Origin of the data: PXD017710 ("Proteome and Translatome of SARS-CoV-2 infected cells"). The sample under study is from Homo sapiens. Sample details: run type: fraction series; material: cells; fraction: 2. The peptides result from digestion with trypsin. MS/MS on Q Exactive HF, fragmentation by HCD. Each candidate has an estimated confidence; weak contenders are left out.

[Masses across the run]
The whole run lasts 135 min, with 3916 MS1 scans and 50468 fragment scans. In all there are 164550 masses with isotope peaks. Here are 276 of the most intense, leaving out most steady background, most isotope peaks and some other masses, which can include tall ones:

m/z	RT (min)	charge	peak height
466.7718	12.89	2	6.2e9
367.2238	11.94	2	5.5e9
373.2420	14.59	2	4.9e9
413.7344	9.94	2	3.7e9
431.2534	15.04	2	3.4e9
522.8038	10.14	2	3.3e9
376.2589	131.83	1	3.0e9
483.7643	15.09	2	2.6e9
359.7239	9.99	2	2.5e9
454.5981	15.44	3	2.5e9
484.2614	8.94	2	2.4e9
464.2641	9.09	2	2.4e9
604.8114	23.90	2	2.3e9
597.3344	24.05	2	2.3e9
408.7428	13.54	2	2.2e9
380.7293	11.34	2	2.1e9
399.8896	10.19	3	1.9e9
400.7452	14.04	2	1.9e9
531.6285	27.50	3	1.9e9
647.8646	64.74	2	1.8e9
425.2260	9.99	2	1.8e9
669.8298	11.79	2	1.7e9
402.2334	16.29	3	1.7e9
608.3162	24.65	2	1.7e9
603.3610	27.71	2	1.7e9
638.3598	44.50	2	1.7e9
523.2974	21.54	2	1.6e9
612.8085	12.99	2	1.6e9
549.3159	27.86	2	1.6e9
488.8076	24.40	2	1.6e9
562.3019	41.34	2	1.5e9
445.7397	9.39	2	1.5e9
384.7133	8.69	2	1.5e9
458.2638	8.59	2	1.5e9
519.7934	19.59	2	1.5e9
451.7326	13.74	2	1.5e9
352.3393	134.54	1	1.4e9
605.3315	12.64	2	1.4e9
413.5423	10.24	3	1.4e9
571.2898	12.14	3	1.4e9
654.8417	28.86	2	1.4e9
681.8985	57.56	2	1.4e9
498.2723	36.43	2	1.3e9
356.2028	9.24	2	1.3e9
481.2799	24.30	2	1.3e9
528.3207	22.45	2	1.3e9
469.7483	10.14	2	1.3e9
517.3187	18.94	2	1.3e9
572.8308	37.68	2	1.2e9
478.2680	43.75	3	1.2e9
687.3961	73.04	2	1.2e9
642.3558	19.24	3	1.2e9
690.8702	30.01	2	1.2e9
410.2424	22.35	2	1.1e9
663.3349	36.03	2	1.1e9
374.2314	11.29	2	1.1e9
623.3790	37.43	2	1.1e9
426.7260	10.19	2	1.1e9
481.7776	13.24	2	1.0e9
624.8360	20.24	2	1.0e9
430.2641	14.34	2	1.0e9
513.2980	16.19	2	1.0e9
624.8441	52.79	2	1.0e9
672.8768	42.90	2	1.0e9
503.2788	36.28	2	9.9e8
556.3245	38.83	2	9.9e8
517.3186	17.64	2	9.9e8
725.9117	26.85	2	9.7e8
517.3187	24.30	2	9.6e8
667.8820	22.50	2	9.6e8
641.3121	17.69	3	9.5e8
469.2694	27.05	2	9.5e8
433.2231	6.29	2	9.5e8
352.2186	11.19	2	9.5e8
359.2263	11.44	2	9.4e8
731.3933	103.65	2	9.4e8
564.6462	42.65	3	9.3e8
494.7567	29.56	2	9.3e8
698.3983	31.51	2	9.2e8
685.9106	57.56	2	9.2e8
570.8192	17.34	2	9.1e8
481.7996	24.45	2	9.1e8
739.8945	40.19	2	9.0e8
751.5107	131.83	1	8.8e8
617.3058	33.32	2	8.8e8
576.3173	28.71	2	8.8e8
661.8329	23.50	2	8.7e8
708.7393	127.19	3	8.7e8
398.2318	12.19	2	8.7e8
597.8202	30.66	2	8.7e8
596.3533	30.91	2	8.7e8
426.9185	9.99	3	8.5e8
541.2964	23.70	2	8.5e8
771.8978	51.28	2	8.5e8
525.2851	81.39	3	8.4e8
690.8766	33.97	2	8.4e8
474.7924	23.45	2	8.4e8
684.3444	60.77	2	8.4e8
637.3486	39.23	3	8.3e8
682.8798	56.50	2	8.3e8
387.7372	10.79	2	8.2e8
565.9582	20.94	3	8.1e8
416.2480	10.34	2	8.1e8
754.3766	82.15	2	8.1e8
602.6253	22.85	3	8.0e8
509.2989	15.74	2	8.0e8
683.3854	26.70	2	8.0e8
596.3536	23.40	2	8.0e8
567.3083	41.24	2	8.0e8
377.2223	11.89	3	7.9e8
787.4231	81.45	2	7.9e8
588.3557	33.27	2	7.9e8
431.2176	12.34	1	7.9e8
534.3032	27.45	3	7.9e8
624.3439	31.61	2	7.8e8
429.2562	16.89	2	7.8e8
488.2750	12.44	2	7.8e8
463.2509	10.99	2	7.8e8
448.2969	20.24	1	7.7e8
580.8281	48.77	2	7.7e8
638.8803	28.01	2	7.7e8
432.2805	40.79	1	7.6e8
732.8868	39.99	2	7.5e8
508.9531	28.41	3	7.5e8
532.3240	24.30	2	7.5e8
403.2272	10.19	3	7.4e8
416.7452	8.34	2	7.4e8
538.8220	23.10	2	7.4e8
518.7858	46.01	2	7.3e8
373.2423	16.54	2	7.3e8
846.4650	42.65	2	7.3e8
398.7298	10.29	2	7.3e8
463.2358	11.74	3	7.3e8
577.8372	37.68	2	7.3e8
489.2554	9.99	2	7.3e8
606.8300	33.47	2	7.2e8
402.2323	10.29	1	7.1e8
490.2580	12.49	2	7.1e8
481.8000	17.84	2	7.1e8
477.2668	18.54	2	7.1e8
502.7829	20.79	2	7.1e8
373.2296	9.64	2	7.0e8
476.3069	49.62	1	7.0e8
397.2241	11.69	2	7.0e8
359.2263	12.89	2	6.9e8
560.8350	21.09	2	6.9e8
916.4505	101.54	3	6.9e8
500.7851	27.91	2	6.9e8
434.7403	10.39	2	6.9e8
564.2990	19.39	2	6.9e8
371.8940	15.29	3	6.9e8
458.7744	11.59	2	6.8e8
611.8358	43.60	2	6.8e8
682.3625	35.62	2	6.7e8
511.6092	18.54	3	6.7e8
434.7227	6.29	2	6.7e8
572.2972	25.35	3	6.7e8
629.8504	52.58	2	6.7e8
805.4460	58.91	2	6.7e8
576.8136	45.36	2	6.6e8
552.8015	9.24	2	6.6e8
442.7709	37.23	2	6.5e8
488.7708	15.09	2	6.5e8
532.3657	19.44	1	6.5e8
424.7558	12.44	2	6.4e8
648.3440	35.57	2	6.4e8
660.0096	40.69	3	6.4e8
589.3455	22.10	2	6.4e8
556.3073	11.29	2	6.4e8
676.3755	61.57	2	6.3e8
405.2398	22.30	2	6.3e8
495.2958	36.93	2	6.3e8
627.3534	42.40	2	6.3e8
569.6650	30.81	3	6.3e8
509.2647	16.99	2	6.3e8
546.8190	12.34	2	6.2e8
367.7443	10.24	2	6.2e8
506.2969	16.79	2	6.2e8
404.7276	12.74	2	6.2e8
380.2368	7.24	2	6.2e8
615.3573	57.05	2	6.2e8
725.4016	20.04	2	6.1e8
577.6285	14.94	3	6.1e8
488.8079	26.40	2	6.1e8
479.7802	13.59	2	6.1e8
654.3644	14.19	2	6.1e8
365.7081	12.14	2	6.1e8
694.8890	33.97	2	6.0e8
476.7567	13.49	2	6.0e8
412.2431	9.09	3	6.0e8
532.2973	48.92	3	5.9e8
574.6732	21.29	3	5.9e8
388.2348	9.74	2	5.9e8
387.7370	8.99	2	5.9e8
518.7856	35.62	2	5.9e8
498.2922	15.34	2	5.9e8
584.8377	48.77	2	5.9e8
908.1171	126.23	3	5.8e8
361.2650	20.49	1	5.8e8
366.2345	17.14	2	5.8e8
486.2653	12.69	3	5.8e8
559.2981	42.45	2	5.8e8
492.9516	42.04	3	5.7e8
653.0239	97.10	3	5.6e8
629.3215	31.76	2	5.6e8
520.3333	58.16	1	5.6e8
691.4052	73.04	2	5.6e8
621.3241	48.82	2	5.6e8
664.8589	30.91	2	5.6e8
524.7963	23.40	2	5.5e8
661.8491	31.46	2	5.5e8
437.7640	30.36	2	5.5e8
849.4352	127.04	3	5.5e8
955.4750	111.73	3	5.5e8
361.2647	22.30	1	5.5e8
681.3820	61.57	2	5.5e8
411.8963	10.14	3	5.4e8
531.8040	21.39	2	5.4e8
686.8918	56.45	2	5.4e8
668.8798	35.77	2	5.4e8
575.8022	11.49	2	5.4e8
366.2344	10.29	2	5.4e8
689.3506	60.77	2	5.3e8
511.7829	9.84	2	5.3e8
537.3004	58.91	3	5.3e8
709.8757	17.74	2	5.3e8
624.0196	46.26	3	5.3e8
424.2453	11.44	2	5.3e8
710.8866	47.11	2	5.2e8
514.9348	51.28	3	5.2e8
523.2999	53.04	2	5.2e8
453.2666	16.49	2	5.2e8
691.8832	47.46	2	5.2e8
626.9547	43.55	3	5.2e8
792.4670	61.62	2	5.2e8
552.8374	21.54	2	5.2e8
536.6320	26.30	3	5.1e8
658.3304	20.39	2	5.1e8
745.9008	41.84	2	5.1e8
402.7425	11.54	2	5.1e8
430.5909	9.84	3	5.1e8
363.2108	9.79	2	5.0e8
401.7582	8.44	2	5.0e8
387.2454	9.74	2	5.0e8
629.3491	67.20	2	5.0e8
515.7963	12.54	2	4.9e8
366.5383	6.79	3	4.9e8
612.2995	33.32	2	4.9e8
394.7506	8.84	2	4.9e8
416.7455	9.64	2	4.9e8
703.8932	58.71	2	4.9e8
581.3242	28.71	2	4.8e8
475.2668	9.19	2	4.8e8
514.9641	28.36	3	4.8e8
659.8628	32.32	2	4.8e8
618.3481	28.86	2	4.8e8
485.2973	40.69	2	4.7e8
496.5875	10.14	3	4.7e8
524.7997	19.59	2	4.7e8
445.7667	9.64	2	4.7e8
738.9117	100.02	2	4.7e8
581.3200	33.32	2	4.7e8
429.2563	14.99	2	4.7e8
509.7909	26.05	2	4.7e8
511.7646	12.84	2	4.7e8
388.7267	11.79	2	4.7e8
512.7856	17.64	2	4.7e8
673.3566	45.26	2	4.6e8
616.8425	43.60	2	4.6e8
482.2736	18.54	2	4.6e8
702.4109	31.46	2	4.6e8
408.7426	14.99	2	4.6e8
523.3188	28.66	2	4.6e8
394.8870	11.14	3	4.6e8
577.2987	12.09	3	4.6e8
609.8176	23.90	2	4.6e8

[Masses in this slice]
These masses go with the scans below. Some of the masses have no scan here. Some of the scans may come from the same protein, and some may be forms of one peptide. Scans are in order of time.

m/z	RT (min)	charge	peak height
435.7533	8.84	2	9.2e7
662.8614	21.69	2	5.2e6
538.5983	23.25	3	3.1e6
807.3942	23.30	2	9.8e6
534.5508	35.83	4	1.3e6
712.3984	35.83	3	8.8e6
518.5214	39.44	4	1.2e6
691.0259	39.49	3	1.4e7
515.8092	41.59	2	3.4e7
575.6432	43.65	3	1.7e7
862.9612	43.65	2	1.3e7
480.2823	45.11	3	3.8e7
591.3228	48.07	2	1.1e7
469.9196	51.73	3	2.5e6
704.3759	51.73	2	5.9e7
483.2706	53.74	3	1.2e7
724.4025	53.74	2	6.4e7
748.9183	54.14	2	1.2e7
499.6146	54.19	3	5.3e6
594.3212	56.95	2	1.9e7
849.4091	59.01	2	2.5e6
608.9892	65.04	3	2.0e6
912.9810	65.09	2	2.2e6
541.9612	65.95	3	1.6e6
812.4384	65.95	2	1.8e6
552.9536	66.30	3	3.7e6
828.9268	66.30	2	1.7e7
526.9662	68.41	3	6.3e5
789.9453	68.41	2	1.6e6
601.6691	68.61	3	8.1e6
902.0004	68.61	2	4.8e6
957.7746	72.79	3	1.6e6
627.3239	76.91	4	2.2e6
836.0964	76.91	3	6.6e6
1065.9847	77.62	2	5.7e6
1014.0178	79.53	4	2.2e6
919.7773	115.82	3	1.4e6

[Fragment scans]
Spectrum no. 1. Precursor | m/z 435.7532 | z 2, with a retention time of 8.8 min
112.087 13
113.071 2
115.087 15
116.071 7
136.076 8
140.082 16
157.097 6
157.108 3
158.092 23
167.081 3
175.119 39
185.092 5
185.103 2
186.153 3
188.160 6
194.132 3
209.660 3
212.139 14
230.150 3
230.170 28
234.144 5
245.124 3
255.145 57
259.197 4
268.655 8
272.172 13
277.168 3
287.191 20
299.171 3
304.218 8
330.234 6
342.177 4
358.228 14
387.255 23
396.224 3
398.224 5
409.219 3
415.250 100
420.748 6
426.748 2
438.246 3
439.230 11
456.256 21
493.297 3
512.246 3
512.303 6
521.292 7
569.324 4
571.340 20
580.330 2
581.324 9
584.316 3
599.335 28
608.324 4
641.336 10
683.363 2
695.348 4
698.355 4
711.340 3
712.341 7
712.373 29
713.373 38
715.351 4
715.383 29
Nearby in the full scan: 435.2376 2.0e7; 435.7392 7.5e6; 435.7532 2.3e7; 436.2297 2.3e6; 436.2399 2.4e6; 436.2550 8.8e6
Identified fragments: 112.087 is imm. R-NH3; 157.097 is PS-CO internal; 157.108 is y1-H2O+; 158.092 is y1-NH3+; 167.081 is PS-H2O internal; 175.119 is y1+; 185.092 is PS internal; 230.170 is whole tag; 255.145 is y2-NH3+; 259.197 is a1+; 272.172 is y2+; 287.191 is b1+; 330.234 is a2+; 342.177 is y3-NH3+; 358.228 is b2+; 387.255 is a3+; 415.250 is b3+; 426.748 is precursor-H2O++; 438.246 is y4-H2O+; 439.230 is y4-NH3+; 456.256 is y4+; 512.303 is b4+; 571.340 is a5+; 581.324 is b5-H2O+; 584.316 is y6+; 599.335 is b5+
Suggested sequence: [TMT6plex]-GAGPSPR
Confidence: 0.99
Protein: A-kinase anchor protein 10, mitochondrial (AKAP10, O43572)

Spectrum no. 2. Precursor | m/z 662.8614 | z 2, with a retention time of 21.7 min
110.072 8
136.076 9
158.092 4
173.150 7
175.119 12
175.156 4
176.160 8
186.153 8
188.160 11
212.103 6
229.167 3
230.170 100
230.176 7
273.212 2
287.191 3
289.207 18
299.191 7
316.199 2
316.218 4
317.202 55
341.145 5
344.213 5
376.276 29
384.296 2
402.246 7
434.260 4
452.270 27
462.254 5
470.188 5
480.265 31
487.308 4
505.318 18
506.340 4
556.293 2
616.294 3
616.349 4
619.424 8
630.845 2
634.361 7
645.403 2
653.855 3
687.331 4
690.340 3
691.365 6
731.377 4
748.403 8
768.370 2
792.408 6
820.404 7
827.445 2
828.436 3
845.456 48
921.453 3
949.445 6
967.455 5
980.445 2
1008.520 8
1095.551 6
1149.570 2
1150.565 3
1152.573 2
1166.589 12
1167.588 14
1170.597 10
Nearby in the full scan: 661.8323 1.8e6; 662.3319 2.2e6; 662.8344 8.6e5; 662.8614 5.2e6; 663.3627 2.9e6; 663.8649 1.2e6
Identified fragments: 136.076 is imm. Y; 212.103 is PN internal; 230.170 is whole tag; 289.207 is a1+; 317.202 is b1+; 341.145 is PNE internal; 376.276 is y1+; 452.270 is a2+; 462.254 is b2-H2O+; 470.188 is PNEE internal; 480.265 is b2+; 487.308 is y2-H2O+; 505.318 is y2+; 616.349 is y3-H2O+; 634.361 is y3+; 653.855 is precursor-H2O++; 691.365 is b4+; 731.377 is y4-NH3+; 748.403 is y4+; 792.408 is a5+; 820.404 is b5+; 827.445 is y5-H2O+; 828.436 is y5-NH3+; 845.456 is y5+; 921.453 is a6+; 949.445 is b6+; 1008.520 is y6+
Suggested sequence: [TMT6plex]-SYPNEEK[TMT6plex]
Confidence: 0.99
Protein: Disintegrin and metalloproteinase domain-containing protein 17 (ADAM17, P78536)

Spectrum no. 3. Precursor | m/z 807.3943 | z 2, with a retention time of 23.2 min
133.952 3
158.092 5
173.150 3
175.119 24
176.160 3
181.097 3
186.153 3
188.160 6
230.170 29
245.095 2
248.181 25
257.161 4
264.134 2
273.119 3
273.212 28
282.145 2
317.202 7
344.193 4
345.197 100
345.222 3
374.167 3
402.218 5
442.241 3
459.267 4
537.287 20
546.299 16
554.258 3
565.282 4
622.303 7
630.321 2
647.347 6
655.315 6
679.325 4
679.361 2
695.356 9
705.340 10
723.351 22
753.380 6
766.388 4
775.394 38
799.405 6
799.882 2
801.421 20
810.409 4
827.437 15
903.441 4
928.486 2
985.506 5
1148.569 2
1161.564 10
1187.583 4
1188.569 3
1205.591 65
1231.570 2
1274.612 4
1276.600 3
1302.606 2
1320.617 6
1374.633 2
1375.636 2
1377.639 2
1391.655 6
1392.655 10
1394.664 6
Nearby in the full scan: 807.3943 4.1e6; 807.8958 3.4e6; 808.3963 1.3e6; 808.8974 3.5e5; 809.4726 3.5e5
Identified fragments: 158.092 is y1-NH3+; 175.119 is y1+; 230.170 is whole tag; 257.161 is y2-NH3+; 273.119 is SNA internal; 317.202 is a1+; 345.197 is b1+; 345.222 is y3+; 374.167 is TSNA internal; 402.218 is b2+; 442.241 is y4-NH3+; 459.267 is y4+; 537.287 is a3+; 546.299 is y5+; 565.282 is b3+; 622.303 is b4+; 630.321 is y6-NH3+; 647.347 is y6+; 695.356 is a5+; 705.340 is b5-H2O+; 723.351 is b5+; 775.394 is precursor-CH4SO++; 827.437 is y8-CH4SO+; 903.441 is b7-CH4SO+; 928.486 is y9-CH4SO+; 985.506 is y10-CH4SO+; 1148.569 is y11-CH4SO+; 1205.591 is y12-CH4SO+; 1276.600 is b11-CH4SO+
Suggested sequence: [TMT6plex]-N[Deamidated]GYGTPM[Oxidation]TSNAVR
Confidence: 0.95
Protein: Junctional adhesion molecule A (F11R, Q9Y624)

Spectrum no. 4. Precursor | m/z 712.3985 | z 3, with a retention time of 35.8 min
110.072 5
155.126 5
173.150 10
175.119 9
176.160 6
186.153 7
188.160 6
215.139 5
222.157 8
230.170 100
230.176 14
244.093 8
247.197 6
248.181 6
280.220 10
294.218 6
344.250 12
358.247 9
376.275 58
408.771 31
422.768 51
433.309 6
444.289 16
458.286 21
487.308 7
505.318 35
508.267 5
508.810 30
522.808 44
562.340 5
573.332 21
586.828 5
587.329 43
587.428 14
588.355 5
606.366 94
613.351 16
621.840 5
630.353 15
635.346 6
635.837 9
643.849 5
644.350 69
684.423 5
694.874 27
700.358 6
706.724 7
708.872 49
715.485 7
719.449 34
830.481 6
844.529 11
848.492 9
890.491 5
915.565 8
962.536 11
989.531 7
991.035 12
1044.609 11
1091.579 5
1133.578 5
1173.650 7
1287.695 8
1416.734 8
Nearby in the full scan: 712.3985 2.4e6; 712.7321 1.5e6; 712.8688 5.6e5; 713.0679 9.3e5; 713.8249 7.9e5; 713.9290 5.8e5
Identified fragments: 215.139 is IT internal; 230.170 is whole tag; 244.093 is EN internal; 294.218 is b1++; 358.247 is b2++; 376.275 is y1+; 422.768 is b3++; 458.286 is b4++; 487.308 is y2-H2O+; 505.318 is y2+; 522.808 is b5++; 587.329 is b6++; 587.428 is b1+; 588.355 is y3-H2O+; 606.366 is y3+; 635.346 is b7-H2O++; 635.837 is b7-NH3++; 644.350 is b7++; 700.358 is b8-NH3++; 706.724 is precursor-NH3+++; 708.872 is b8++; 715.485 is b2+; 719.449 is y4+; 830.481 is y5-H2O+; 844.529 is b3+; 848.492 is y5+; 915.565 is b4+; 962.536 is y6+; 1044.609 is b5+; 1091.579 is y7+; 1173.650 is b6+; 1287.695 is b7+; 1416.734 is b8+
Suggested sequence: [TMT6plex]-K[TMT6plex]QEAEENEITEK[TMT6plex]
Confidence: 0.99
Protein: Ubiquitin carboxyl-terminal hydrolase 8 (USP8, P40818)

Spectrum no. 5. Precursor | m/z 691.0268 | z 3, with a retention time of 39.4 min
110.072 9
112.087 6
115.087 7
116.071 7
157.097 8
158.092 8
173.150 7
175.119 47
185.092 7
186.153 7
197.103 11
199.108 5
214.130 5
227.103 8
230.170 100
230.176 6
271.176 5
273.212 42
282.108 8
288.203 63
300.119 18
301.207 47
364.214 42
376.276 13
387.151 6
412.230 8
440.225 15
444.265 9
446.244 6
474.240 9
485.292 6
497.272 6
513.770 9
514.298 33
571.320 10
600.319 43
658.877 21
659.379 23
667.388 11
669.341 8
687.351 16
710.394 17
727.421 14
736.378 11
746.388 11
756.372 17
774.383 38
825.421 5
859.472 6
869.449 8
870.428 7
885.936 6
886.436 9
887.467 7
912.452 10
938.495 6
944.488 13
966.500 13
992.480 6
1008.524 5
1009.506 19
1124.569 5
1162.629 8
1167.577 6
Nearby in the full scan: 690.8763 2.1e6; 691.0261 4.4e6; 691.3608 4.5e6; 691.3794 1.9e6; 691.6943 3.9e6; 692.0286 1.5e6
Identified fragments: 112.087 is imm. R-NH3; 157.097 is PS-CO internal; 158.092 is y1-NH3+; 175.119 is y1+; 185.092 is PS internal; 199.108 is TP internal; 214.130 is GR internal; 227.103 is PE internal; 230.170 is whole tag; 271.176 is y2-NH3+; 273.212 is a1+; 282.108 is PSD-H2O internal; 288.203 is y2+; 300.119 is PSD internal; 301.207 is b1+; 364.214 is y6++; 387.151 is PSDS internal; 440.225 is GRPE internal; 485.292 is b3+; 497.272 is y4-NH3+; 513.770 is y9++; 514.298 is y4+; 600.319 is b4+; 669.341 is b5-H2O+; 687.351 is b5+; 710.394 is y6-NH3+; 727.421 is y6+; 736.378 is y14++; 746.388 is a6+; 756.372 is b6-H2O+; 774.383 is b6+; 825.421 is y7-NH3+; 859.472 is a7+; 869.449 is b7-H2O+; 885.936 is y17++; 886.436 is y17++ isotope; 887.467 is b7+; 912.452 is y8-NH3+; 944.488 is b8+; 1008.524 is y9-H2O+; 1009.506 is y9-NH3+; 1124.569 is b10-H2O+; 1167.577 is y11-NH3+
Suggested sequence: [TMT6plex]-APSDSSLGTPSDGRPELR
Confidence: 0.99
Protein: Cdc42-interacting protein 4 (TRIP10, Q15642)

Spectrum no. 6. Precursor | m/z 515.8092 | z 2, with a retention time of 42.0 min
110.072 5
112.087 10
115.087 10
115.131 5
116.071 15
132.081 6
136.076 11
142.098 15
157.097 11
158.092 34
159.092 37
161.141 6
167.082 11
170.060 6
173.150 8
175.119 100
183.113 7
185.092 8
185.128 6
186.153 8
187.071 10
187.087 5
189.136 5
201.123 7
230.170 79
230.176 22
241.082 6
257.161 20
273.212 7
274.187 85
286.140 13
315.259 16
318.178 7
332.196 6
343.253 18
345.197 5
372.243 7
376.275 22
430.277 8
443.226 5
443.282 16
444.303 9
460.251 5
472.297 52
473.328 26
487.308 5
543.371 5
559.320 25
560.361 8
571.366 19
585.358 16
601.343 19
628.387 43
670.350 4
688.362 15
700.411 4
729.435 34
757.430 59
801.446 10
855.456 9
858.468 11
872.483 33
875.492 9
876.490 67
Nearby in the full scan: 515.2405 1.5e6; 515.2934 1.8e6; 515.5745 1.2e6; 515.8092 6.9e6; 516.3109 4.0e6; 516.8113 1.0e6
Identified fragments: 112.087 is imm. R-NH3; 157.097 is VG internal; 158.092 is y1-NH3+; 175.119 is y1+; 187.071 is GE internal; 230.170 is whole tag; 257.161 is y2-NH3+; 274.187 is y2+; 286.140 is EVG internal; 315.259 is a1+; 343.253 is b1+; 443.226 is y4-NH3+; 444.303 is a2+; 460.251 is y4+; 472.297 is b2+; 543.371 is a3+; 559.320 is y5+; 571.366 is b3+; 628.387 is b4+; 670.350 is y6-H2O+; 688.362 is y6+; 729.435 is a5+; 757.430 is b5+
Suggested sequence: [TMT6plex]-LEVGEVR
Confidence: 0.99
Protein: GTPase-activating protein and VPS9 domain-containing protein 1 (GAPVD1, Q14C86)

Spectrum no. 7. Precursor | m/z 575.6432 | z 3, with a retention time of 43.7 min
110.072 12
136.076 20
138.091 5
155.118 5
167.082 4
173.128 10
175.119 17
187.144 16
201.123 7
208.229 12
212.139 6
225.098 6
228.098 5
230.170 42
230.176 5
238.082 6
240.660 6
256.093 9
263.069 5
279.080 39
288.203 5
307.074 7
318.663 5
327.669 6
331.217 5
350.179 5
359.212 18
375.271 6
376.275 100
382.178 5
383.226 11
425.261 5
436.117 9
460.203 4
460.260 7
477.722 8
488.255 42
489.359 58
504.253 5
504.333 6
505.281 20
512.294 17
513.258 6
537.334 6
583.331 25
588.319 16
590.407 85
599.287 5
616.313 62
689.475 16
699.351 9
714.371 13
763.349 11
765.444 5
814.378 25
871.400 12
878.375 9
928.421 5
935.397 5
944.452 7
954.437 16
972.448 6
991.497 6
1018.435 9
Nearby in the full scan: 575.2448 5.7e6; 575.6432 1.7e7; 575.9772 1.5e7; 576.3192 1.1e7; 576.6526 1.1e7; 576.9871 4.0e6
Identified fragments: 173.128 is TV-CO internal; 201.123 is TV internal; 230.170 is whole tag; 263.069 is M[Oxidation]D internal; 331.217 is a1+; 359.212 is b1+; 376.275 is y1+; 460.260 is a2+; 488.255 is b2+; 489.359 is y2+; 588.319 is a3+; 590.407 is y3+; 599.287 is b3-NH3+; 616.313 is b3+; 689.475 is y4+; 699.351 is b4-CH4SO+; 763.349 is b4+; 814.378 is b5-CH4SO+; 871.400 is b6-CH4SO+; 878.375 is b5+; 935.397 is b6+; 972.448 is b7-CH4SO+; 1018.435 is b7-H2O+
Suggested sequence: [TMT6plex]-EEQM[Oxidation]DGTVTLK[TMT6plex]
Confidence: 0.99
Protein: DNA damage-binding protein 1 (DDB1, Q16531)

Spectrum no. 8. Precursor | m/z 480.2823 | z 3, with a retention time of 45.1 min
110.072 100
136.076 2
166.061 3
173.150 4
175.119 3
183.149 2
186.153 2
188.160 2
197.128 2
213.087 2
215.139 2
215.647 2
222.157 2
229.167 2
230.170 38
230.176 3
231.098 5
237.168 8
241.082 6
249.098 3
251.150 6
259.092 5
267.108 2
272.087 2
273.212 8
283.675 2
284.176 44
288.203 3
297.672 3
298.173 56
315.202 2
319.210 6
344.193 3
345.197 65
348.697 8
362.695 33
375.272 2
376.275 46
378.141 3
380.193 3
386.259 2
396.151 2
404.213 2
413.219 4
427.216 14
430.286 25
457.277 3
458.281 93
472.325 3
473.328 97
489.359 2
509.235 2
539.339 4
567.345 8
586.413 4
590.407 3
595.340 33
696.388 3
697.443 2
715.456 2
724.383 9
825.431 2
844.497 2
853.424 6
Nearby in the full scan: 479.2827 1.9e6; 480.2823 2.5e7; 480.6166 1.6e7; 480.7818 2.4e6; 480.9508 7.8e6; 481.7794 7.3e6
Identified fragments: 110.072 is imm. H; 230.170 is whole tag; 231.098 is EE-CO internal; 237.168 is y2++; 241.082 is EE-H2O internal; 249.098 is HE-H2O internal; 251.150 is IH internal; 259.092 is EE internal; 267.108 is HE internal; 298.173 is b3++; 345.197 is b1+; 362.695 is b4++; 376.275 is y1+; 378.141 is HEE-H2O internal; 380.193 is IHE internal; 396.151 is HEE internal; 427.216 is b5++; 430.286 is a2+; 458.281 is b2+; 473.328 is y2+; 509.235 is IHEE internal; 567.345 is a3+; 586.413 is y3+; 595.340 is b3+; 696.388 is a4+; 697.443 is y4-H2O+; 715.456 is y4+; 724.383 is b4+; 825.431 is a5+; 844.497 is y5+; 853.424 is b5+
Suggested sequence: [TMT6plex]-DIHEELPK[TMT6plex]
Confidence: 0.99
Protein: Guanine nucleotide-binding protein-like 3 (GNL3, Q9BVP2)

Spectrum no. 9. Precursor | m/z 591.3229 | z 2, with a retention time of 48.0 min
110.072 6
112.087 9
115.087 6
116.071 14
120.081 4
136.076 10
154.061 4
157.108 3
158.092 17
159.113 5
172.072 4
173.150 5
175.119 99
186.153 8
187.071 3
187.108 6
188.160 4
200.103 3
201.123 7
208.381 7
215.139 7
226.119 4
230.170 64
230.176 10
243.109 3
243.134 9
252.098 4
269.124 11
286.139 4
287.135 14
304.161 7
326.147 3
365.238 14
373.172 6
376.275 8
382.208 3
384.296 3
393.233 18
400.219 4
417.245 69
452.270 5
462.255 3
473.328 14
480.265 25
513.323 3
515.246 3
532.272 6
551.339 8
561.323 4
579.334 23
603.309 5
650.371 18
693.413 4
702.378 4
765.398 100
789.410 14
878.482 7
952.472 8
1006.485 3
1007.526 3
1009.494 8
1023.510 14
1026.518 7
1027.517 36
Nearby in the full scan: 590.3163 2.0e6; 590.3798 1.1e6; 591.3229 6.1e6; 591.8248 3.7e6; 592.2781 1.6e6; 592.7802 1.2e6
Identified fragments: 112.087 is imm. R-NH3; 136.076 is imm. Y; 157.108 is y1-H2O+; 158.092 is y1-NH3+; 159.113 is SV-CO internal; 175.119 is y1+; 187.071 is AD internal; 187.108 is SV internal; 215.139 is IE-CO internal; 230.170 is whole tag; 243.134 is IE internal; 286.139 is VAD internal; 287.135 is y2-NH3+; 304.161 is y2+; 365.238 is a1+; 373.172 is SVAD internal; 393.233 is b1+; 400.219 is y3-NH3+; 417.245 is y3+; 452.270 is a2+; 462.255 is b2-H2O+; 480.265 is b2+; 515.246 is y4-NH3+; 532.272 is y4+; 551.339 is a3+; 561.323 is b3-H2O+; 579.334 is b3+; 603.309 is y5+; 650.371 is b4+; 702.378 is y6+; 765.398 is b5+; 789.410 is y7+; 878.482 is b6+; 1007.526 is b7+
Suggested sequence: [TMT6plex]-YSVADIER
Confidence: 0.99
Protein: Kinetochore protein NDC80 homolog (NDC80, O14777)

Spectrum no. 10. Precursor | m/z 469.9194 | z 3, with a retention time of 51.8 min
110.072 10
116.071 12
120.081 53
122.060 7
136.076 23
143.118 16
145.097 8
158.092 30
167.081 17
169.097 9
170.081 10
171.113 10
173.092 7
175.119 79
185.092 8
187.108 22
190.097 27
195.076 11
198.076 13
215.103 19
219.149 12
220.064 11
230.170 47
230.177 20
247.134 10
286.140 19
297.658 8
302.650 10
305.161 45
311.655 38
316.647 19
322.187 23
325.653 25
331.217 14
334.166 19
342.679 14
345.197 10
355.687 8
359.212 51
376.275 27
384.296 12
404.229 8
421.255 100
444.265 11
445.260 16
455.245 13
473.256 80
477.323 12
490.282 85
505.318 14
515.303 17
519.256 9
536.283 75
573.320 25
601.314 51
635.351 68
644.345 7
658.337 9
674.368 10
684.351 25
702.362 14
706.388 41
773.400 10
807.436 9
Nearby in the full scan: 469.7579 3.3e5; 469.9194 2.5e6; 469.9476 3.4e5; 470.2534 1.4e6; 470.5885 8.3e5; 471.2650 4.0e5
Identified fragments: 120.081 is imm. F; 143.118 is AV-CO internal; 145.097 is TA-CO internal; 158.092 is y1-NH3+; 171.113 is AV internal; 173.092 is TA internal; 175.119 is y1+; 187.108 is VD-CO internal; 215.103 is VD internal; 230.170 is whole tag; 286.140 is AVD internal; 305.161 is y2-NH3+; 322.187 is y2+; 331.217 is a1+; 359.212 is b1+; 421.255 is y3+; 445.260 is a2+; 455.245 is b2-H2O+; 473.256 is b2+; 519.256 is y4-NH3+; 536.283 is y4+; 573.320 is a3+; 601.314 is b3+; 635.351 is y5+; 674.368 is a4+; 684.351 is b4-H2O+; 702.362 is b4+; 706.388 is y6+; 773.400 is b5+; 807.436 is y7+
Suggested sequence: [TMT6plex]-ENQTAVDVFR
Confidence: 0.99
Protein: GTP-binding protein Rheb (RHEB, Q15382)

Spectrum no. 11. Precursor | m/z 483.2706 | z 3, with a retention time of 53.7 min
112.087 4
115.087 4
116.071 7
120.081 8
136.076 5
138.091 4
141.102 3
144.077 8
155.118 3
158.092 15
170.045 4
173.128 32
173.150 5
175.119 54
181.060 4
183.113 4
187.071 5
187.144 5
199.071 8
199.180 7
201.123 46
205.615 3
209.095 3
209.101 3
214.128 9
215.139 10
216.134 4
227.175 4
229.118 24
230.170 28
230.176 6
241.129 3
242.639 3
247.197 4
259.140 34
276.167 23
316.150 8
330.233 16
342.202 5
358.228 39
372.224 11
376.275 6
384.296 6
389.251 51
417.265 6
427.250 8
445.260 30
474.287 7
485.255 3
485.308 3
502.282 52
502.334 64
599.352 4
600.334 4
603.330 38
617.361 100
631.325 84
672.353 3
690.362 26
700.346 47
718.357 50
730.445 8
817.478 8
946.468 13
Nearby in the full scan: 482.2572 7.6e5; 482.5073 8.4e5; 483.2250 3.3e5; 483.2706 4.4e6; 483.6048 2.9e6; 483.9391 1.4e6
Identified fragments: 112.087 is imm. R-NH3; 158.092 is y1-NH3+; 173.128 is SI-CO internal; 175.119 is y1+; 183.113 is SI-H2O internal; 187.071 is GE internal; 187.144 is IT-CO internal; 199.180 is II-CO internal; 201.123 is SI internal; 215.139 is IT internal; 227.175 is II internal; 229.118 is ID internal; 230.170 is whole tag; 259.140 is y2-NH3+; 276.167 is y2+; 316.150 is SID internal; 330.233 is a1+; 342.202 is IDI internal; 358.228 is b1+; 372.224 is y3-NH3+; 389.251 is y3+; 417.265 is a2+; 427.250 is b2-H2O+; 445.260 is b2+; 474.287 is a3+; 485.255 is b3-NH3+; 485.308 is y4-NH3+; 502.282 is b3+; 502.334 is y4+; 599.352 is y5-H2O+; 600.334 is y5-NH3+; 603.330 is a4+; 617.361 is y5+; 631.325 is b4+; 690.362 is a5+; 700.346 is b5-H2O+; 718.357 is b5+; 730.445 is y6+; 817.478 is y7+; 946.468 is b7+
Suggested sequence: [TMT6plex]-QSGESIDIITR
Confidence: 0.99
Protein: DNA damage-binding protein 1 (DDB1, Q16531)

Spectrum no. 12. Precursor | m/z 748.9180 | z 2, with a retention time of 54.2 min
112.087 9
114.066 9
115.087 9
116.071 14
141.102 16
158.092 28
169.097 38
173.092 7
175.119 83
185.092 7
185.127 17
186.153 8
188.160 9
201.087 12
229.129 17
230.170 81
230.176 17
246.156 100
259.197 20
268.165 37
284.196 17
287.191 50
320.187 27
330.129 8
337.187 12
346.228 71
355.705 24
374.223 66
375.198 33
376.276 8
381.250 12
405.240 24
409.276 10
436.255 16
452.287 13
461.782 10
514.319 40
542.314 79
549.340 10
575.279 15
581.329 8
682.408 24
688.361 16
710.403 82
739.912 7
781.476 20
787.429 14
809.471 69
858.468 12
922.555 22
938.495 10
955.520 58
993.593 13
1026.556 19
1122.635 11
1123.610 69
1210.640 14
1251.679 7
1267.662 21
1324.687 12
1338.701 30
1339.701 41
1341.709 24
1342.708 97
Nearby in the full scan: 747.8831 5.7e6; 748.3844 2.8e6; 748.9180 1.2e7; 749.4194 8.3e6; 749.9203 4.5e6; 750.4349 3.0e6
Identified fragments: 112.087 is imm. R-NH3; 141.102 is PA-CO internal; 158.092 is y1-NH3+; 169.097 is PA internal; 173.092 is AE-CO internal; 175.119 is y1+; 185.092 is SP internal; 185.127 is LA internal; 201.087 is AE internal; 229.129 is y2-NH3+; 230.170 is whole tag; 246.156 is y2+; 259.197 is a1+; 268.165 is PAV internal; 284.196 is AVL internal; 287.191 is b1+; 330.129 is AEE internal; 337.187 is PAPA internal; 346.228 is a2+; 374.223 is b2+; 375.198 is y3+; 381.250 is PAVL internal; 436.255 is PAPAV internal; 452.287 is PAVLA internal; 514.319 is a4+; 542.314 is b4+; 549.340 is PAPAVL internal; 575.279 is y5+; 581.329 is PAVLAE internal; 682.408 is a6+; 688.361 is y6+; 710.403 is b6+; 739.912 is precursor-H2O++; 781.476 is a7+; 787.429 is y7+; 809.471 is b7+; 858.468 is y8+; 922.555 is b8+; 938.495 is y9-NH3+; 955.520 is y9+; 993.593 is b9+; 1026.556 is y10+; 1122.635 is b10+; 1123.610 is y11+; 1210.640 is y12+; 1251.679 is b11+
Suggested sequence: [TMT6plex]-GSPAPAVLAEEAR
Confidence: 0.99
Protein: Isoform 2 of NADH dehydrogenase [ubiquinone] flavoprotein 3, mitochondrial (NDUFV3, P56181-2)

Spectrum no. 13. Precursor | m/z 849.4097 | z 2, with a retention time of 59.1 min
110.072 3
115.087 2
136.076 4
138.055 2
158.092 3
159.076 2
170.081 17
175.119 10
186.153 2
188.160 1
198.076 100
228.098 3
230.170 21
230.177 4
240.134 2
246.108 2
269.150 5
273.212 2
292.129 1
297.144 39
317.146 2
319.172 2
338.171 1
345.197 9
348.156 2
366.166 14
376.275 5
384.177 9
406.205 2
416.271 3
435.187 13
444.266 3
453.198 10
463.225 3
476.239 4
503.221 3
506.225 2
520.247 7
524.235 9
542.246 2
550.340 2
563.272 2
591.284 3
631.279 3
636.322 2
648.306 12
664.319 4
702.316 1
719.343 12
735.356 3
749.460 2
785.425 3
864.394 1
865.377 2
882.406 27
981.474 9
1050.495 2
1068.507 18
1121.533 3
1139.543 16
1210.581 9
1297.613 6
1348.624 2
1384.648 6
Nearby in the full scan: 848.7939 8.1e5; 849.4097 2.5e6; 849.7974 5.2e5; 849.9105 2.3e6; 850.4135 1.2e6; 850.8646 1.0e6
Identified fragments: none made
Suggested sequence: unassigned

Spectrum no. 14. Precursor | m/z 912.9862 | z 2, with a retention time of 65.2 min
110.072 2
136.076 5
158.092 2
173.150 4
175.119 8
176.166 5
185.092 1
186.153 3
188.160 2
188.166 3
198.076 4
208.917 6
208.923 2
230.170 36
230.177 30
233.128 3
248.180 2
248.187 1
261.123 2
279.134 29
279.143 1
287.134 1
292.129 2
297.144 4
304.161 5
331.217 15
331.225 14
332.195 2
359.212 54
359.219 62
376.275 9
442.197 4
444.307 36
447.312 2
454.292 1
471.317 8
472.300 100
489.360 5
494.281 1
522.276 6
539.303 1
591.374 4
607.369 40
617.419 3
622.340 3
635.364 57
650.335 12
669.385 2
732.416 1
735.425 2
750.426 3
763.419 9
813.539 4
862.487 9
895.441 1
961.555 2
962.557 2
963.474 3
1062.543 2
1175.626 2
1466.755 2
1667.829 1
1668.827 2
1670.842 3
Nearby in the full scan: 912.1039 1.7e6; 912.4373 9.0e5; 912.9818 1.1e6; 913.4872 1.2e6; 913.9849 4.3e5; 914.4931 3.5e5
Identified fragments: 136.076 is imm. Y; 158.092 is y1-NH3+; 175.119 is y1+; 230.170 is whole tag; 287.134 is y2-NH3+; 304.161 is y2+; 331.217 is a1+; 359.212 is b1+; 494.281 is a2+; 522.276 is b2+; 622.340 is a3+; 650.335 is b3+; 735.425 is a4+; 763.419 is b4+; 862.487 is b5+; 961.555 is b6+; 962.557 is b6+ isotope; 963.474 is y8+; 1062.543 is y9+; 1175.626 is y10+; 1466.755 is y12+
Suggested sequence: [TMT6plex]-EYQLVVQTTTEER
Confidence: 0.99
Protein: Kinetochore protein NDC80 homolog (NDC80, O14777)

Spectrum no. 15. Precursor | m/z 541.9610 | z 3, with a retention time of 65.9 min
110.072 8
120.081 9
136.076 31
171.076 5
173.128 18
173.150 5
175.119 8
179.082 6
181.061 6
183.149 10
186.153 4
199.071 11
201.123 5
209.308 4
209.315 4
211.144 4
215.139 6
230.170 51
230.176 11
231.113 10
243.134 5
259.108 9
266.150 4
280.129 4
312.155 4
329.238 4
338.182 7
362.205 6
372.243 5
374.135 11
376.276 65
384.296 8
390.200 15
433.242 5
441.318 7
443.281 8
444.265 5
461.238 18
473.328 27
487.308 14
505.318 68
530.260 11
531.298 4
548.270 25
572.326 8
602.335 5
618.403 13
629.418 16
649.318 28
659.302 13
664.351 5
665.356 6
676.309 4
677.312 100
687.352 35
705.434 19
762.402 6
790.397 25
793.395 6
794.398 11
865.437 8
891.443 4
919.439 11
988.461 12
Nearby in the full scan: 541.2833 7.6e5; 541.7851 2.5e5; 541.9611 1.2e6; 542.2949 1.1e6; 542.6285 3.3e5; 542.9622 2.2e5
Identified fragments: 173.128 is SL-CO internal; 201.123 is SL internal; 215.139 is EL-CO internal; 230.170 is whole tag; 243.134 is EL internal; 362.205 is a1+; 376.276 is y1+; 390.200 is b1+; 433.242 is a2+; 461.238 is b2+; 487.308 is y2-H2O+; 505.318 is y2+; 530.260 is b3-H2O+; 548.270 is b3+; 618.403 is y3+; 649.318 is a4+; 659.302 is b4-H2O+; 677.312 is b4+; 705.434 is y4+; 762.402 is a5+; 790.397 is b5+; 891.443 is a6+; 919.439 is b6+; 988.461 is b7-H2O+
Suggested sequence: [TMT6plex]-C[Carbamidomethyl]ASELESLEK[TMT6plex]
Confidence: 0.99
Protein: Kinetochore protein NDC80 homolog (NDC80, O14777)

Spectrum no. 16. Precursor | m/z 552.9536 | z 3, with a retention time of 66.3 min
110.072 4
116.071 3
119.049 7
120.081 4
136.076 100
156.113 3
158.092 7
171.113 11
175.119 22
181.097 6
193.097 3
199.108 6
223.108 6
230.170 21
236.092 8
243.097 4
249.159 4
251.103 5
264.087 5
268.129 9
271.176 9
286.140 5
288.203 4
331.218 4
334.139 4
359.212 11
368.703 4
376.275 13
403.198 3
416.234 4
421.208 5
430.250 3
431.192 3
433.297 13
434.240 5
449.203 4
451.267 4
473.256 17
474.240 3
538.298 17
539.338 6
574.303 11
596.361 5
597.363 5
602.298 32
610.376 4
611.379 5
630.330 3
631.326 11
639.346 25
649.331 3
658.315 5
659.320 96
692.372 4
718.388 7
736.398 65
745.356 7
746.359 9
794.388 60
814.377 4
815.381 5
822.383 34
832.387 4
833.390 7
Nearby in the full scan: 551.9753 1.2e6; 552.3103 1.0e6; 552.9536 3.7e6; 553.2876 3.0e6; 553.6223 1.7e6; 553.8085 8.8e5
Identified fragments: 136.076 is imm. Y; 158.092 is y1-NH3+; 171.113 is PT-CO internal; 175.119 is y1+; 181.097 is PT-H2O internal; 199.108 is PT internal; 223.108 is SY-CO internal; 230.170 is whole tag; 251.103 is SY internal; 268.129 is PTS-H2O internal; 271.176 is y2-NH3+; 286.140 is PTS internal; 288.203 is y2+; 331.218 is a1+; 359.212 is b1+; 368.703 is y6++; 416.234 is b2+; 434.240 is y3-NH3+; 449.203 is EGYV internal; 451.267 is y3+; 473.256 is b3+; 538.298 is y4+; 574.303 is a4+; 602.298 is b4+; 631.326 is a5+; 639.346 is y5+; 659.320 is b5+; 718.388 is y6-H2O+; 736.398 is y6+; 794.388 is a6+; 822.383 is b6+
Suggested sequence: [TMT6plex]-EGGEGYVPTSYLR
Confidence: 0.99
Protein: Cdc42-interacting protein 4 (TRIP10, Q15642)

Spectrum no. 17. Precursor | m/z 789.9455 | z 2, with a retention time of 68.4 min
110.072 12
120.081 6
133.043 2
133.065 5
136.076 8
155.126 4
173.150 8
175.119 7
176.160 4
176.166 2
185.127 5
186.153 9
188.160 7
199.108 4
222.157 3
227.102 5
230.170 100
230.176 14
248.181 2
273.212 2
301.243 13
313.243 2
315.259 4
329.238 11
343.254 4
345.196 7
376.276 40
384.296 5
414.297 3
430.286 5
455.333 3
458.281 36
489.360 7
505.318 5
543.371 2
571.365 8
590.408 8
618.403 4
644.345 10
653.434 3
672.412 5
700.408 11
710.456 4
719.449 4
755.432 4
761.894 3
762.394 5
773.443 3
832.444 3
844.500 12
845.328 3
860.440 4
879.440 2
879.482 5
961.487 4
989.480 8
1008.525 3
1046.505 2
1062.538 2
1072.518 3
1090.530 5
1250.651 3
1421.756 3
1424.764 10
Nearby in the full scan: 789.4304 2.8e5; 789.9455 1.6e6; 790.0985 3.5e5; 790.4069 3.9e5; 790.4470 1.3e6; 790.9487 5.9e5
Identified fragments: 133.043 is imm. C(cam); 230.170 is whole tag; 301.243 is a1+; 329.238 is b1+; 376.276 is y1+; 430.286 is a2+; 458.281 is b2+; 489.360 is y2+; 543.371 is a3+; 571.365 is b3+; 590.408 is y3+; 672.412 is a4+; 700.408 is b4+; 719.449 is y4+; 832.444 is a5+; 860.440 is b5+; 879.482 is y5+; 961.487 is a6+; 989.480 is b6+; 1008.525 is y6+; 1062.538 is a7+; 1072.518 is b7-H2O+; 1090.530 is b7+; 1250.651 is y8+
Suggested sequence: [TMT6plex]-VELEC[Carbamidomethyl]ETIK[TMT6plex]
Confidence: 0.99
Protein: Kinetochore protein NDC80 homolog (NDC80, O14777)

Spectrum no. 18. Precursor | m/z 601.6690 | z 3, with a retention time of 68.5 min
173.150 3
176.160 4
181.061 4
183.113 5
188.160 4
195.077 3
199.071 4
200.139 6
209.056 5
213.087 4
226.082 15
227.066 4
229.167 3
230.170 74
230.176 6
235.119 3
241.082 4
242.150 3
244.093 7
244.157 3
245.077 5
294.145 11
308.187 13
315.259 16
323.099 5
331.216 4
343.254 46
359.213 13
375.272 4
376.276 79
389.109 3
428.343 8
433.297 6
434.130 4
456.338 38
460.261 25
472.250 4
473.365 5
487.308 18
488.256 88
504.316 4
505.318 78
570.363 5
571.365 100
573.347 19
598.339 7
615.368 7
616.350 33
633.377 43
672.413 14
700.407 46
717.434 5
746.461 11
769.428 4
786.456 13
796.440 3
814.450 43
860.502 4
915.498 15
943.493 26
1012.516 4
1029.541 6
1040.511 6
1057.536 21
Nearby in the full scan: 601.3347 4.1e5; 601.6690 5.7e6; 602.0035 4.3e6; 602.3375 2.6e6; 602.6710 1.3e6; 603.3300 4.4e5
Identified fragments: 226.082 is EN-H2O internal; 227.066 is DE-H2O internal; 230.170 is whole tag; 242.150 is LQ internal; 244.093 is EN internal; 244.157 is y2-H2O++; 245.077 is DE internal; 308.187 is y3-H2O++; 315.259 is a1+; 343.254 is b1+; 376.276 is y1+; 428.343 is a2+; 456.338 is b2+; 487.308 is y2-H2O+; 505.318 is y2+; 571.365 is b3+; 615.368 is y3-H2O+; 616.350 is y3-NH3+; 633.377 is y3+; 672.413 is a4+; 700.407 is b4+; 746.461 is y4+; 786.456 is a5+; 796.440 is b5-H2O+; 814.450 is b5+; 860.502 is y5+; 915.498 is a6+; 943.493 is b6+; 1029.541 is a7+; 1040.511 is b7-NH3+; 1057.536 is b7+
Suggested sequence: [TMT6plex]-LLDENENLQEK[TMT6plex]
Confidence: 0.99
Protein: Phosphoprotein associated with glycosphingolipid-enriched microdomains 1 (PAG1, Q9NWQ8)

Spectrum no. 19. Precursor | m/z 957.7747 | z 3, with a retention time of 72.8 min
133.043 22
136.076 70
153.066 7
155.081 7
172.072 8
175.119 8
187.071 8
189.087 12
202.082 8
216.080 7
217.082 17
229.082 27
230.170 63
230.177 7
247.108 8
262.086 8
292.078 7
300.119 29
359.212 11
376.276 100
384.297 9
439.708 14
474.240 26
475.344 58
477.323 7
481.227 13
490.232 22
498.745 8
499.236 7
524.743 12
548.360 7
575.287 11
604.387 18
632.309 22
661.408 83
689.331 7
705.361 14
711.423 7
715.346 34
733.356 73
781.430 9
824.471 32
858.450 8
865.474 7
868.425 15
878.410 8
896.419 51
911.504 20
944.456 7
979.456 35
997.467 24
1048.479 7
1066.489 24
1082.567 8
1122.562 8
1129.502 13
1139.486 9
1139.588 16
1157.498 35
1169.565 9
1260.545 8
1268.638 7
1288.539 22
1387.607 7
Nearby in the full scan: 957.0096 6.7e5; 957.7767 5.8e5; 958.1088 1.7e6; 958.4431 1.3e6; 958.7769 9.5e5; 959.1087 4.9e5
Identified fragments: 133.043 is imm. C(cam); 136.076 is imm. Y; 172.072 is GN internal; 187.071 is EG internal; 189.087 is DT-CO internal; 202.082 is NS internal; 217.082 is DT internal; 230.170 is whole tag; 262.086 is TC[Carbamidomethyl] internal; 292.078 is C[Carbamidomethyl]M internal; 359.212 is b1+; 376.276 is y1+; 474.240 is b2+; 475.344 is y2+; 575.287 is b3+; 604.387 is y3+; 632.309 is b4+; 661.408 is y4+; 705.361 is a5+; 715.346 is b5-H2O+; 733.356 is b5+; 824.471 is y5+; 868.425 is a6+; 878.410 is b6-H2O+; 896.419 is b6+; 911.504 is y6+; 979.456 is b7-H2O+; 997.467 is b7+; 1082.567 is y8+; 1122.562 is y9-NH3+; 1129.502 is a8+; 1139.486 is b8-H2O+; 1139.588 is y9+; 1157.498 is b8+; 1260.545 is a9+; 1268.638 is y10+; 1288.539 is b9+; 1387.607 is b10+
Suggested sequence: [TMT6plex]-EDTGTYTC[Carbamidomethyl]MVSEEGGNSYGEVK[TMT6plex]
Confidence: 0.99
Protein: Junctional adhesion molecule A (F11R, Q9Y624)

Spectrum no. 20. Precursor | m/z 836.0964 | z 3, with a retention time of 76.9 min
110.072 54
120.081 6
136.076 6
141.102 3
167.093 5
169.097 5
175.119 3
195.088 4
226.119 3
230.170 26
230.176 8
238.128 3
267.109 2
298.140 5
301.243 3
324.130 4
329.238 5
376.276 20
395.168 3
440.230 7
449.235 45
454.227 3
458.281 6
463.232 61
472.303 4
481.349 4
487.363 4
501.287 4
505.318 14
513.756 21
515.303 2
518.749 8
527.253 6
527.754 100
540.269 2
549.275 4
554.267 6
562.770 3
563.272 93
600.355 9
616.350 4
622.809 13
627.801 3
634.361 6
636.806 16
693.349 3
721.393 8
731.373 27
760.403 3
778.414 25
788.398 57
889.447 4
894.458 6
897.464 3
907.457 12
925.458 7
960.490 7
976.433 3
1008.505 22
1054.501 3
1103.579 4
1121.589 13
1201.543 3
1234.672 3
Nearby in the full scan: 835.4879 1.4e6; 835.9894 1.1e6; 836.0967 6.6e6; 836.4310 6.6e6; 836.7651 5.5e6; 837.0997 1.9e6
Identified fragments: 110.072 is imm. H; 120.081 is imm. F; 167.093 is GH-CO internal; 195.088 is GH internal; 230.170 is whole tag; 267.109 is HE internal; 301.243 is a1+; 324.130 is GHE internal; 329.238 is b1+; 376.276 is y1+; 395.168 is GHEA internal; 458.281 is b2+; 463.232 is b7++; 505.318 is y2+; 515.303 is b3+; 518.749 is b8-H2O++; 527.754 is b8++; 554.267 is b9-H2O++; 563.272 is b9++; 616.350 is b4+; 627.801 is b10-H2O++; 634.361 is y3+; 636.806 is b10++; 693.349 is b11++; 721.393 is y4+; 731.373 is b5+; 760.403 is y5-H2O+; 778.414 is y5+; 788.398 is b6+; 889.447 is y6-H2O+; 897.464 is a7+; 907.457 is y6+; 925.458 is b7+; 1008.505 is y7+; 1054.501 is b8+; 1103.579 is y8-H2O+; 1121.589 is y8+; 1234.672 is y9+
Suggested sequence: [TMT6plex]-VEGTDGHEAFLLTEGSEEK[TMT6plex]
Confidence: 0.99
Protein: Mitofusin-2 (MFN2, O95140)

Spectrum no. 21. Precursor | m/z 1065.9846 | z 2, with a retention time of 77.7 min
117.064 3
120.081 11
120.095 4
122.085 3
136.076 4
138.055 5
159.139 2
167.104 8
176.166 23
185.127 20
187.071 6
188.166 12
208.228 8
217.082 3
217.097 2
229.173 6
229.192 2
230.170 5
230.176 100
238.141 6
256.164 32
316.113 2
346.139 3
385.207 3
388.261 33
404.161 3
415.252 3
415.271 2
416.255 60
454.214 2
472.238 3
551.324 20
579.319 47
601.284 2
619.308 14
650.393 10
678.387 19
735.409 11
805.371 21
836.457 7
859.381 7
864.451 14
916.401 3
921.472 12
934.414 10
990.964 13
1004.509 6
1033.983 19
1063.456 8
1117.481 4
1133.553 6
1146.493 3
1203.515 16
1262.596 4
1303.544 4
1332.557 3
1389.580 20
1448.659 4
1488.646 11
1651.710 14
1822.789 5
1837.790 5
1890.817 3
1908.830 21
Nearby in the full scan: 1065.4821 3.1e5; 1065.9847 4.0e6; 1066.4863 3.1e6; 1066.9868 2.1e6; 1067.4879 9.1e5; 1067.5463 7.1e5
Identified fragments: none made
Suggested sequence: unidentified

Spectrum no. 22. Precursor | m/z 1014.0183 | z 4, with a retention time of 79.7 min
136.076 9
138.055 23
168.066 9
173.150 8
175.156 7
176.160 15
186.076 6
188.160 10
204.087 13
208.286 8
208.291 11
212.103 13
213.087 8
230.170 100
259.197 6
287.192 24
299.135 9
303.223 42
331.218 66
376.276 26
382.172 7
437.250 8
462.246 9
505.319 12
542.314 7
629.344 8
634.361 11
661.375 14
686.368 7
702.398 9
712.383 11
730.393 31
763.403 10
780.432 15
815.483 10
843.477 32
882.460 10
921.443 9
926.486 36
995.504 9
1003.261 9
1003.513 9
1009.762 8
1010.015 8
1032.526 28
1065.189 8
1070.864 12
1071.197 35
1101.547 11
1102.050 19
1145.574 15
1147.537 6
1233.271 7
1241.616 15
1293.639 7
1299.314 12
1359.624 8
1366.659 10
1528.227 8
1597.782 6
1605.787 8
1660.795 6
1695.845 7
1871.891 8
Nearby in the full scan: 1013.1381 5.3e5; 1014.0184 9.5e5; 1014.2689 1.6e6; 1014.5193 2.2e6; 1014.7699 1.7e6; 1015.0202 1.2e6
Identified fragments: 136.076 is imm. Y; 212.103 is PN internal; 213.087 is PD internal; 230.170 is whole tag; 299.135 is PNS internal; 303.223 is a1+; 331.218 is b1+; 376.276 is y1+; 505.319 is y2+; 542.314 is b3+; 629.344 is b4+; 634.361 is y3+; 661.375 is b11++; 702.398 is a5+; 712.383 is b5-H2O+; 730.393 is b5+; 763.403 is y4+; 780.432 is y11++; 815.483 is a6+; 843.477 is b6+; 882.460 is b15++; 926.486 is y13++; 995.504 is b17++; 1009.762 is precursor-NH3++++; 1010.015 is precursor-NH3++++ isotope; 1032.526 is y15++; 1070.864 is y26+++; 1071.197 is y26+++ isotope; 1101.547 is b19++; 1102.050 is b19++ isotope; 1145.574 is y17++; 1241.616 is y31+++; 1366.659 is y21++; 1605.787 is y26++
Suggested sequence: [TMT6plex]-TPNSTLPPAGRPSEEPEPDYEAIQTLNREEEK[TMT6plex]
Confidence: 0.90
Protein: Phosphoprotein associated with glycosphingolipid-enriched microdomains 1 (PAG1, Q9NWQ8)

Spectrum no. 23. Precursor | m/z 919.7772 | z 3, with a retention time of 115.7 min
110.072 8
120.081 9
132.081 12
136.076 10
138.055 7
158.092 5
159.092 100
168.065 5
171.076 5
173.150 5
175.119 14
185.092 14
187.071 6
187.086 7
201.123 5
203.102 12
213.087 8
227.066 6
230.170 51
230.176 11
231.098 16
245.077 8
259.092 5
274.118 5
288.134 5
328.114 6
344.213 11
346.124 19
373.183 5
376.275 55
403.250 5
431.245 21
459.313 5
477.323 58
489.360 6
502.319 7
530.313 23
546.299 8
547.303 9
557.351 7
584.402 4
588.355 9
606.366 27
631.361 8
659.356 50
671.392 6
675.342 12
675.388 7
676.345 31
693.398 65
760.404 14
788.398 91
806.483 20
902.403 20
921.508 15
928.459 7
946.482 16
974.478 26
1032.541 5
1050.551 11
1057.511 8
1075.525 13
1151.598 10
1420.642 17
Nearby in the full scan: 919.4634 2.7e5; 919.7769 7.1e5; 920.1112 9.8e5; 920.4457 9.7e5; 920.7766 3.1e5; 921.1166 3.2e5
Identified fragments: 159.092 is imm. W; 185.092 is TT-H2O internal; 201.123 is LS internal; 203.102 is TT internal; 213.087 is TE-H2O internal; 227.066 is ED-H2O internal; 230.170 is whole tag; 231.098 is TE internal; 245.077 is ED internal; 259.092 is EE internal; 288.134 is WT internal; 328.114 is TED-H2O internal; 344.213 is b1+; 346.124 is TED internal; 376.275 is y1+; 403.250 is a2+; 431.245 is b2+; 459.313 is y2-H2O+; 477.323 is y2+; 502.319 is a3+; 530.313 is b3+; 588.355 is y3-H2O+; 606.366 is y3+; 631.361 is a4+; 659.356 is b4+; 675.388 is y4-H2O+; 693.398 is y4+; 760.404 is a5+; 788.398 is b5+; 806.483 is y5+; 921.508 is y6+; 946.482 is a6+; 974.478 is b6+; 1032.541 is y7-H2O+; 1050.551 is y7+; 1057.511 is b7-H2O+; 1075.525 is b7+; 1151.598 is y8+; 1420.642 is b10+
Suggested sequence: [TMT6plex]-NSVEEWTTEDWTEDLSETK[TMT6plex]
Confidence: 0.99
Protein: Ubiquitin-associated protein 2 (UBAP2, Q5T6F2)

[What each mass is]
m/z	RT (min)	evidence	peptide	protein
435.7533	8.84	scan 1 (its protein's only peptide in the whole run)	[TMT6plex]-GAGPSPR	AKAP10 (rests on one peptide)
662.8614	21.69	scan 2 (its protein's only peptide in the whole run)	[TMT6plex]-SYPNEEK[TMT6plex]	ADAM17 (rests on one peptide)
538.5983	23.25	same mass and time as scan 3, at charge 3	[TMT6plex]-N[Deamidated]GYGTPM[Oxidation]TSNAVR	F11R
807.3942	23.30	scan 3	[TMT6plex]-N[Deamidated]GYGTPM[Oxidation]TSNAVR	F11R
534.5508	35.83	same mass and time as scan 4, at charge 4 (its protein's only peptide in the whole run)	[TMT6plex]-K[TMT6plex]QEAEENEITEK[TMT6plex]	USP8 (rests on one peptide)
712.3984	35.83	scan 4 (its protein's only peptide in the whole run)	[TMT6plex]-K[TMT6plex]QEAEENEITEK[TMT6plex]	USP8 (rests on one peptide)
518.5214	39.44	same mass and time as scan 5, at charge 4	[TMT6plex]-APSDSSLGTPSDGRPELR	TRIP10
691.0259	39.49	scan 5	[TMT6plex]-APSDSSLGTPSDGRPELR	TRIP10
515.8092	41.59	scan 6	[TMT6plex]-LEVGEVR	GAPVD1
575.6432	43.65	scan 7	[TMT6plex]-EEQM[Oxidation]DGTVTLK[TMT6plex]	DDB1
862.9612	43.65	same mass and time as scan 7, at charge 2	[TMT6plex]-EEQM[Oxidation]DGTVTLK[TMT6plex]	DDB1
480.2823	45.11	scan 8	[TMT6plex]-DIHEELPK[TMT6plex]	GNL3
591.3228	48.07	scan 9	[TMT6plex]-YSVADIER	NDC80
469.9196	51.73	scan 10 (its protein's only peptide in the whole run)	[TMT6plex]-ENQTAVDVFR	RHEB (rests on one peptide)
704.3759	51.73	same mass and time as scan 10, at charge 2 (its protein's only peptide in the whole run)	[TMT6plex]-ENQTAVDVFR	RHEB (rests on one peptide)
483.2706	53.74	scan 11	[TMT6plex]-QSGESIDIITR	DDB1
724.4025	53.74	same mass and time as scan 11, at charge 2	[TMT6plex]-QSGESIDIITR	DDB1
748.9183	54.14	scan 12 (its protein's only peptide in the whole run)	[TMT6plex]-GSPAPAVLAEEAR	NDUFV3 (rests on one peptide)
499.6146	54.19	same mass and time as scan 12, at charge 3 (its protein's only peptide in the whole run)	[TMT6plex]-GSPAPAVLAEEAR	NDUFV3 (rests on one peptide)
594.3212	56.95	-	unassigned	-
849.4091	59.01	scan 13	unassigned	-
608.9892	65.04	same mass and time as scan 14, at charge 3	[TMT6plex]-EYQLVVQTTTEER	NDC80
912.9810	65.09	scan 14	[TMT6plex]-EYQLVVQTTTEER	NDC80
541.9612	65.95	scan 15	[TMT6plex]-C[Carbamidomethyl]ASELESLEK[TMT6plex]	NDC80
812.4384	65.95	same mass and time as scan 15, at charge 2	[TMT6plex]-C[Carbamidomethyl]ASELESLEK[TMT6plex]	NDC80
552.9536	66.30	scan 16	[TMT6plex]-EGGEGYVPTSYLR	TRIP10
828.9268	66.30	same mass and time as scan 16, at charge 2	[TMT6plex]-EGGEGYVPTSYLR	TRIP10
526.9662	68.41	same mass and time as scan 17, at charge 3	[TMT6plex]-VELEC[Carbamidomethyl]ETIK[TMT6plex]	NDC80
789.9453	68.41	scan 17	[TMT6plex]-VELEC[Carbamidomethyl]ETIK[TMT6plex]	NDC80
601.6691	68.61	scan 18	[TMT6plex]-LLDENENLQEK[TMT6plex]	PAG1
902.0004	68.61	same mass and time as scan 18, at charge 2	[TMT6plex]-LLDENENLQEK[TMT6plex]	PAG1
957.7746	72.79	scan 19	[TMT6plex]-EDTGTYTC[Carbamidomethyl]MVSEEGGNSYGEVK[TMT6plex]	F11R
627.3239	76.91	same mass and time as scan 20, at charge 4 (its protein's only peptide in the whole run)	[TMT6plex]-VEGTDGHEAFLLTEGSEEK[TMT6plex]	MFN2 (rests on one peptide)
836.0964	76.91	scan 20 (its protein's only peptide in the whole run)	[TMT6plex]-VEGTDGHEAFLLTEGSEEK[TMT6plex]	MFN2 (rests on one peptide)
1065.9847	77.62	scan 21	unassigned	-
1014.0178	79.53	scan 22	[TMT6plex]-TPNSTLPPAGRPSEEPEPDYEAIQTLNREEEK[TMT6plex]	PAG1
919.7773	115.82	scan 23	[TMT6plex]-NSVEEWTTEDWTEDLSETK[TMT6plex]	UBAP2

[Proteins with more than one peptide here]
- Scans 3 and 19: 2 peptides of Junctional adhesion molecule A (F11R, Q9Y624). These scans cover residues 102-123 and 216-228 of its 299 residues.
- Scans 5 and 16: 2 peptides of Cdc42-interacting protein 4 (TRIP10, Q15642). These scans cover residues 294-311 and 585-597 of its 601 residues.
- Scans 7 and 11: 2 peptides of DNA damage-binding protein 1 (DDB1, Q16531). These scans cover residues 93-103 and 288-298 of its 1140 residues.
- Scans 9, 14, 15 and 17: 4 peptides of Kinetochore protein NDC80 homolog (NDC80, O14777). These scans cover residues 338-346, 361-368, 528-537 and 563-575 of its 642 residues.
- Scans 18 and 22: 2 peptides of Phosphoprotein associated with glycosphingolipid-enriched microdomains 1 (PAG1, Q9NWQ8). These scans cover residues 264-274 and 368-399 of its 432 residues.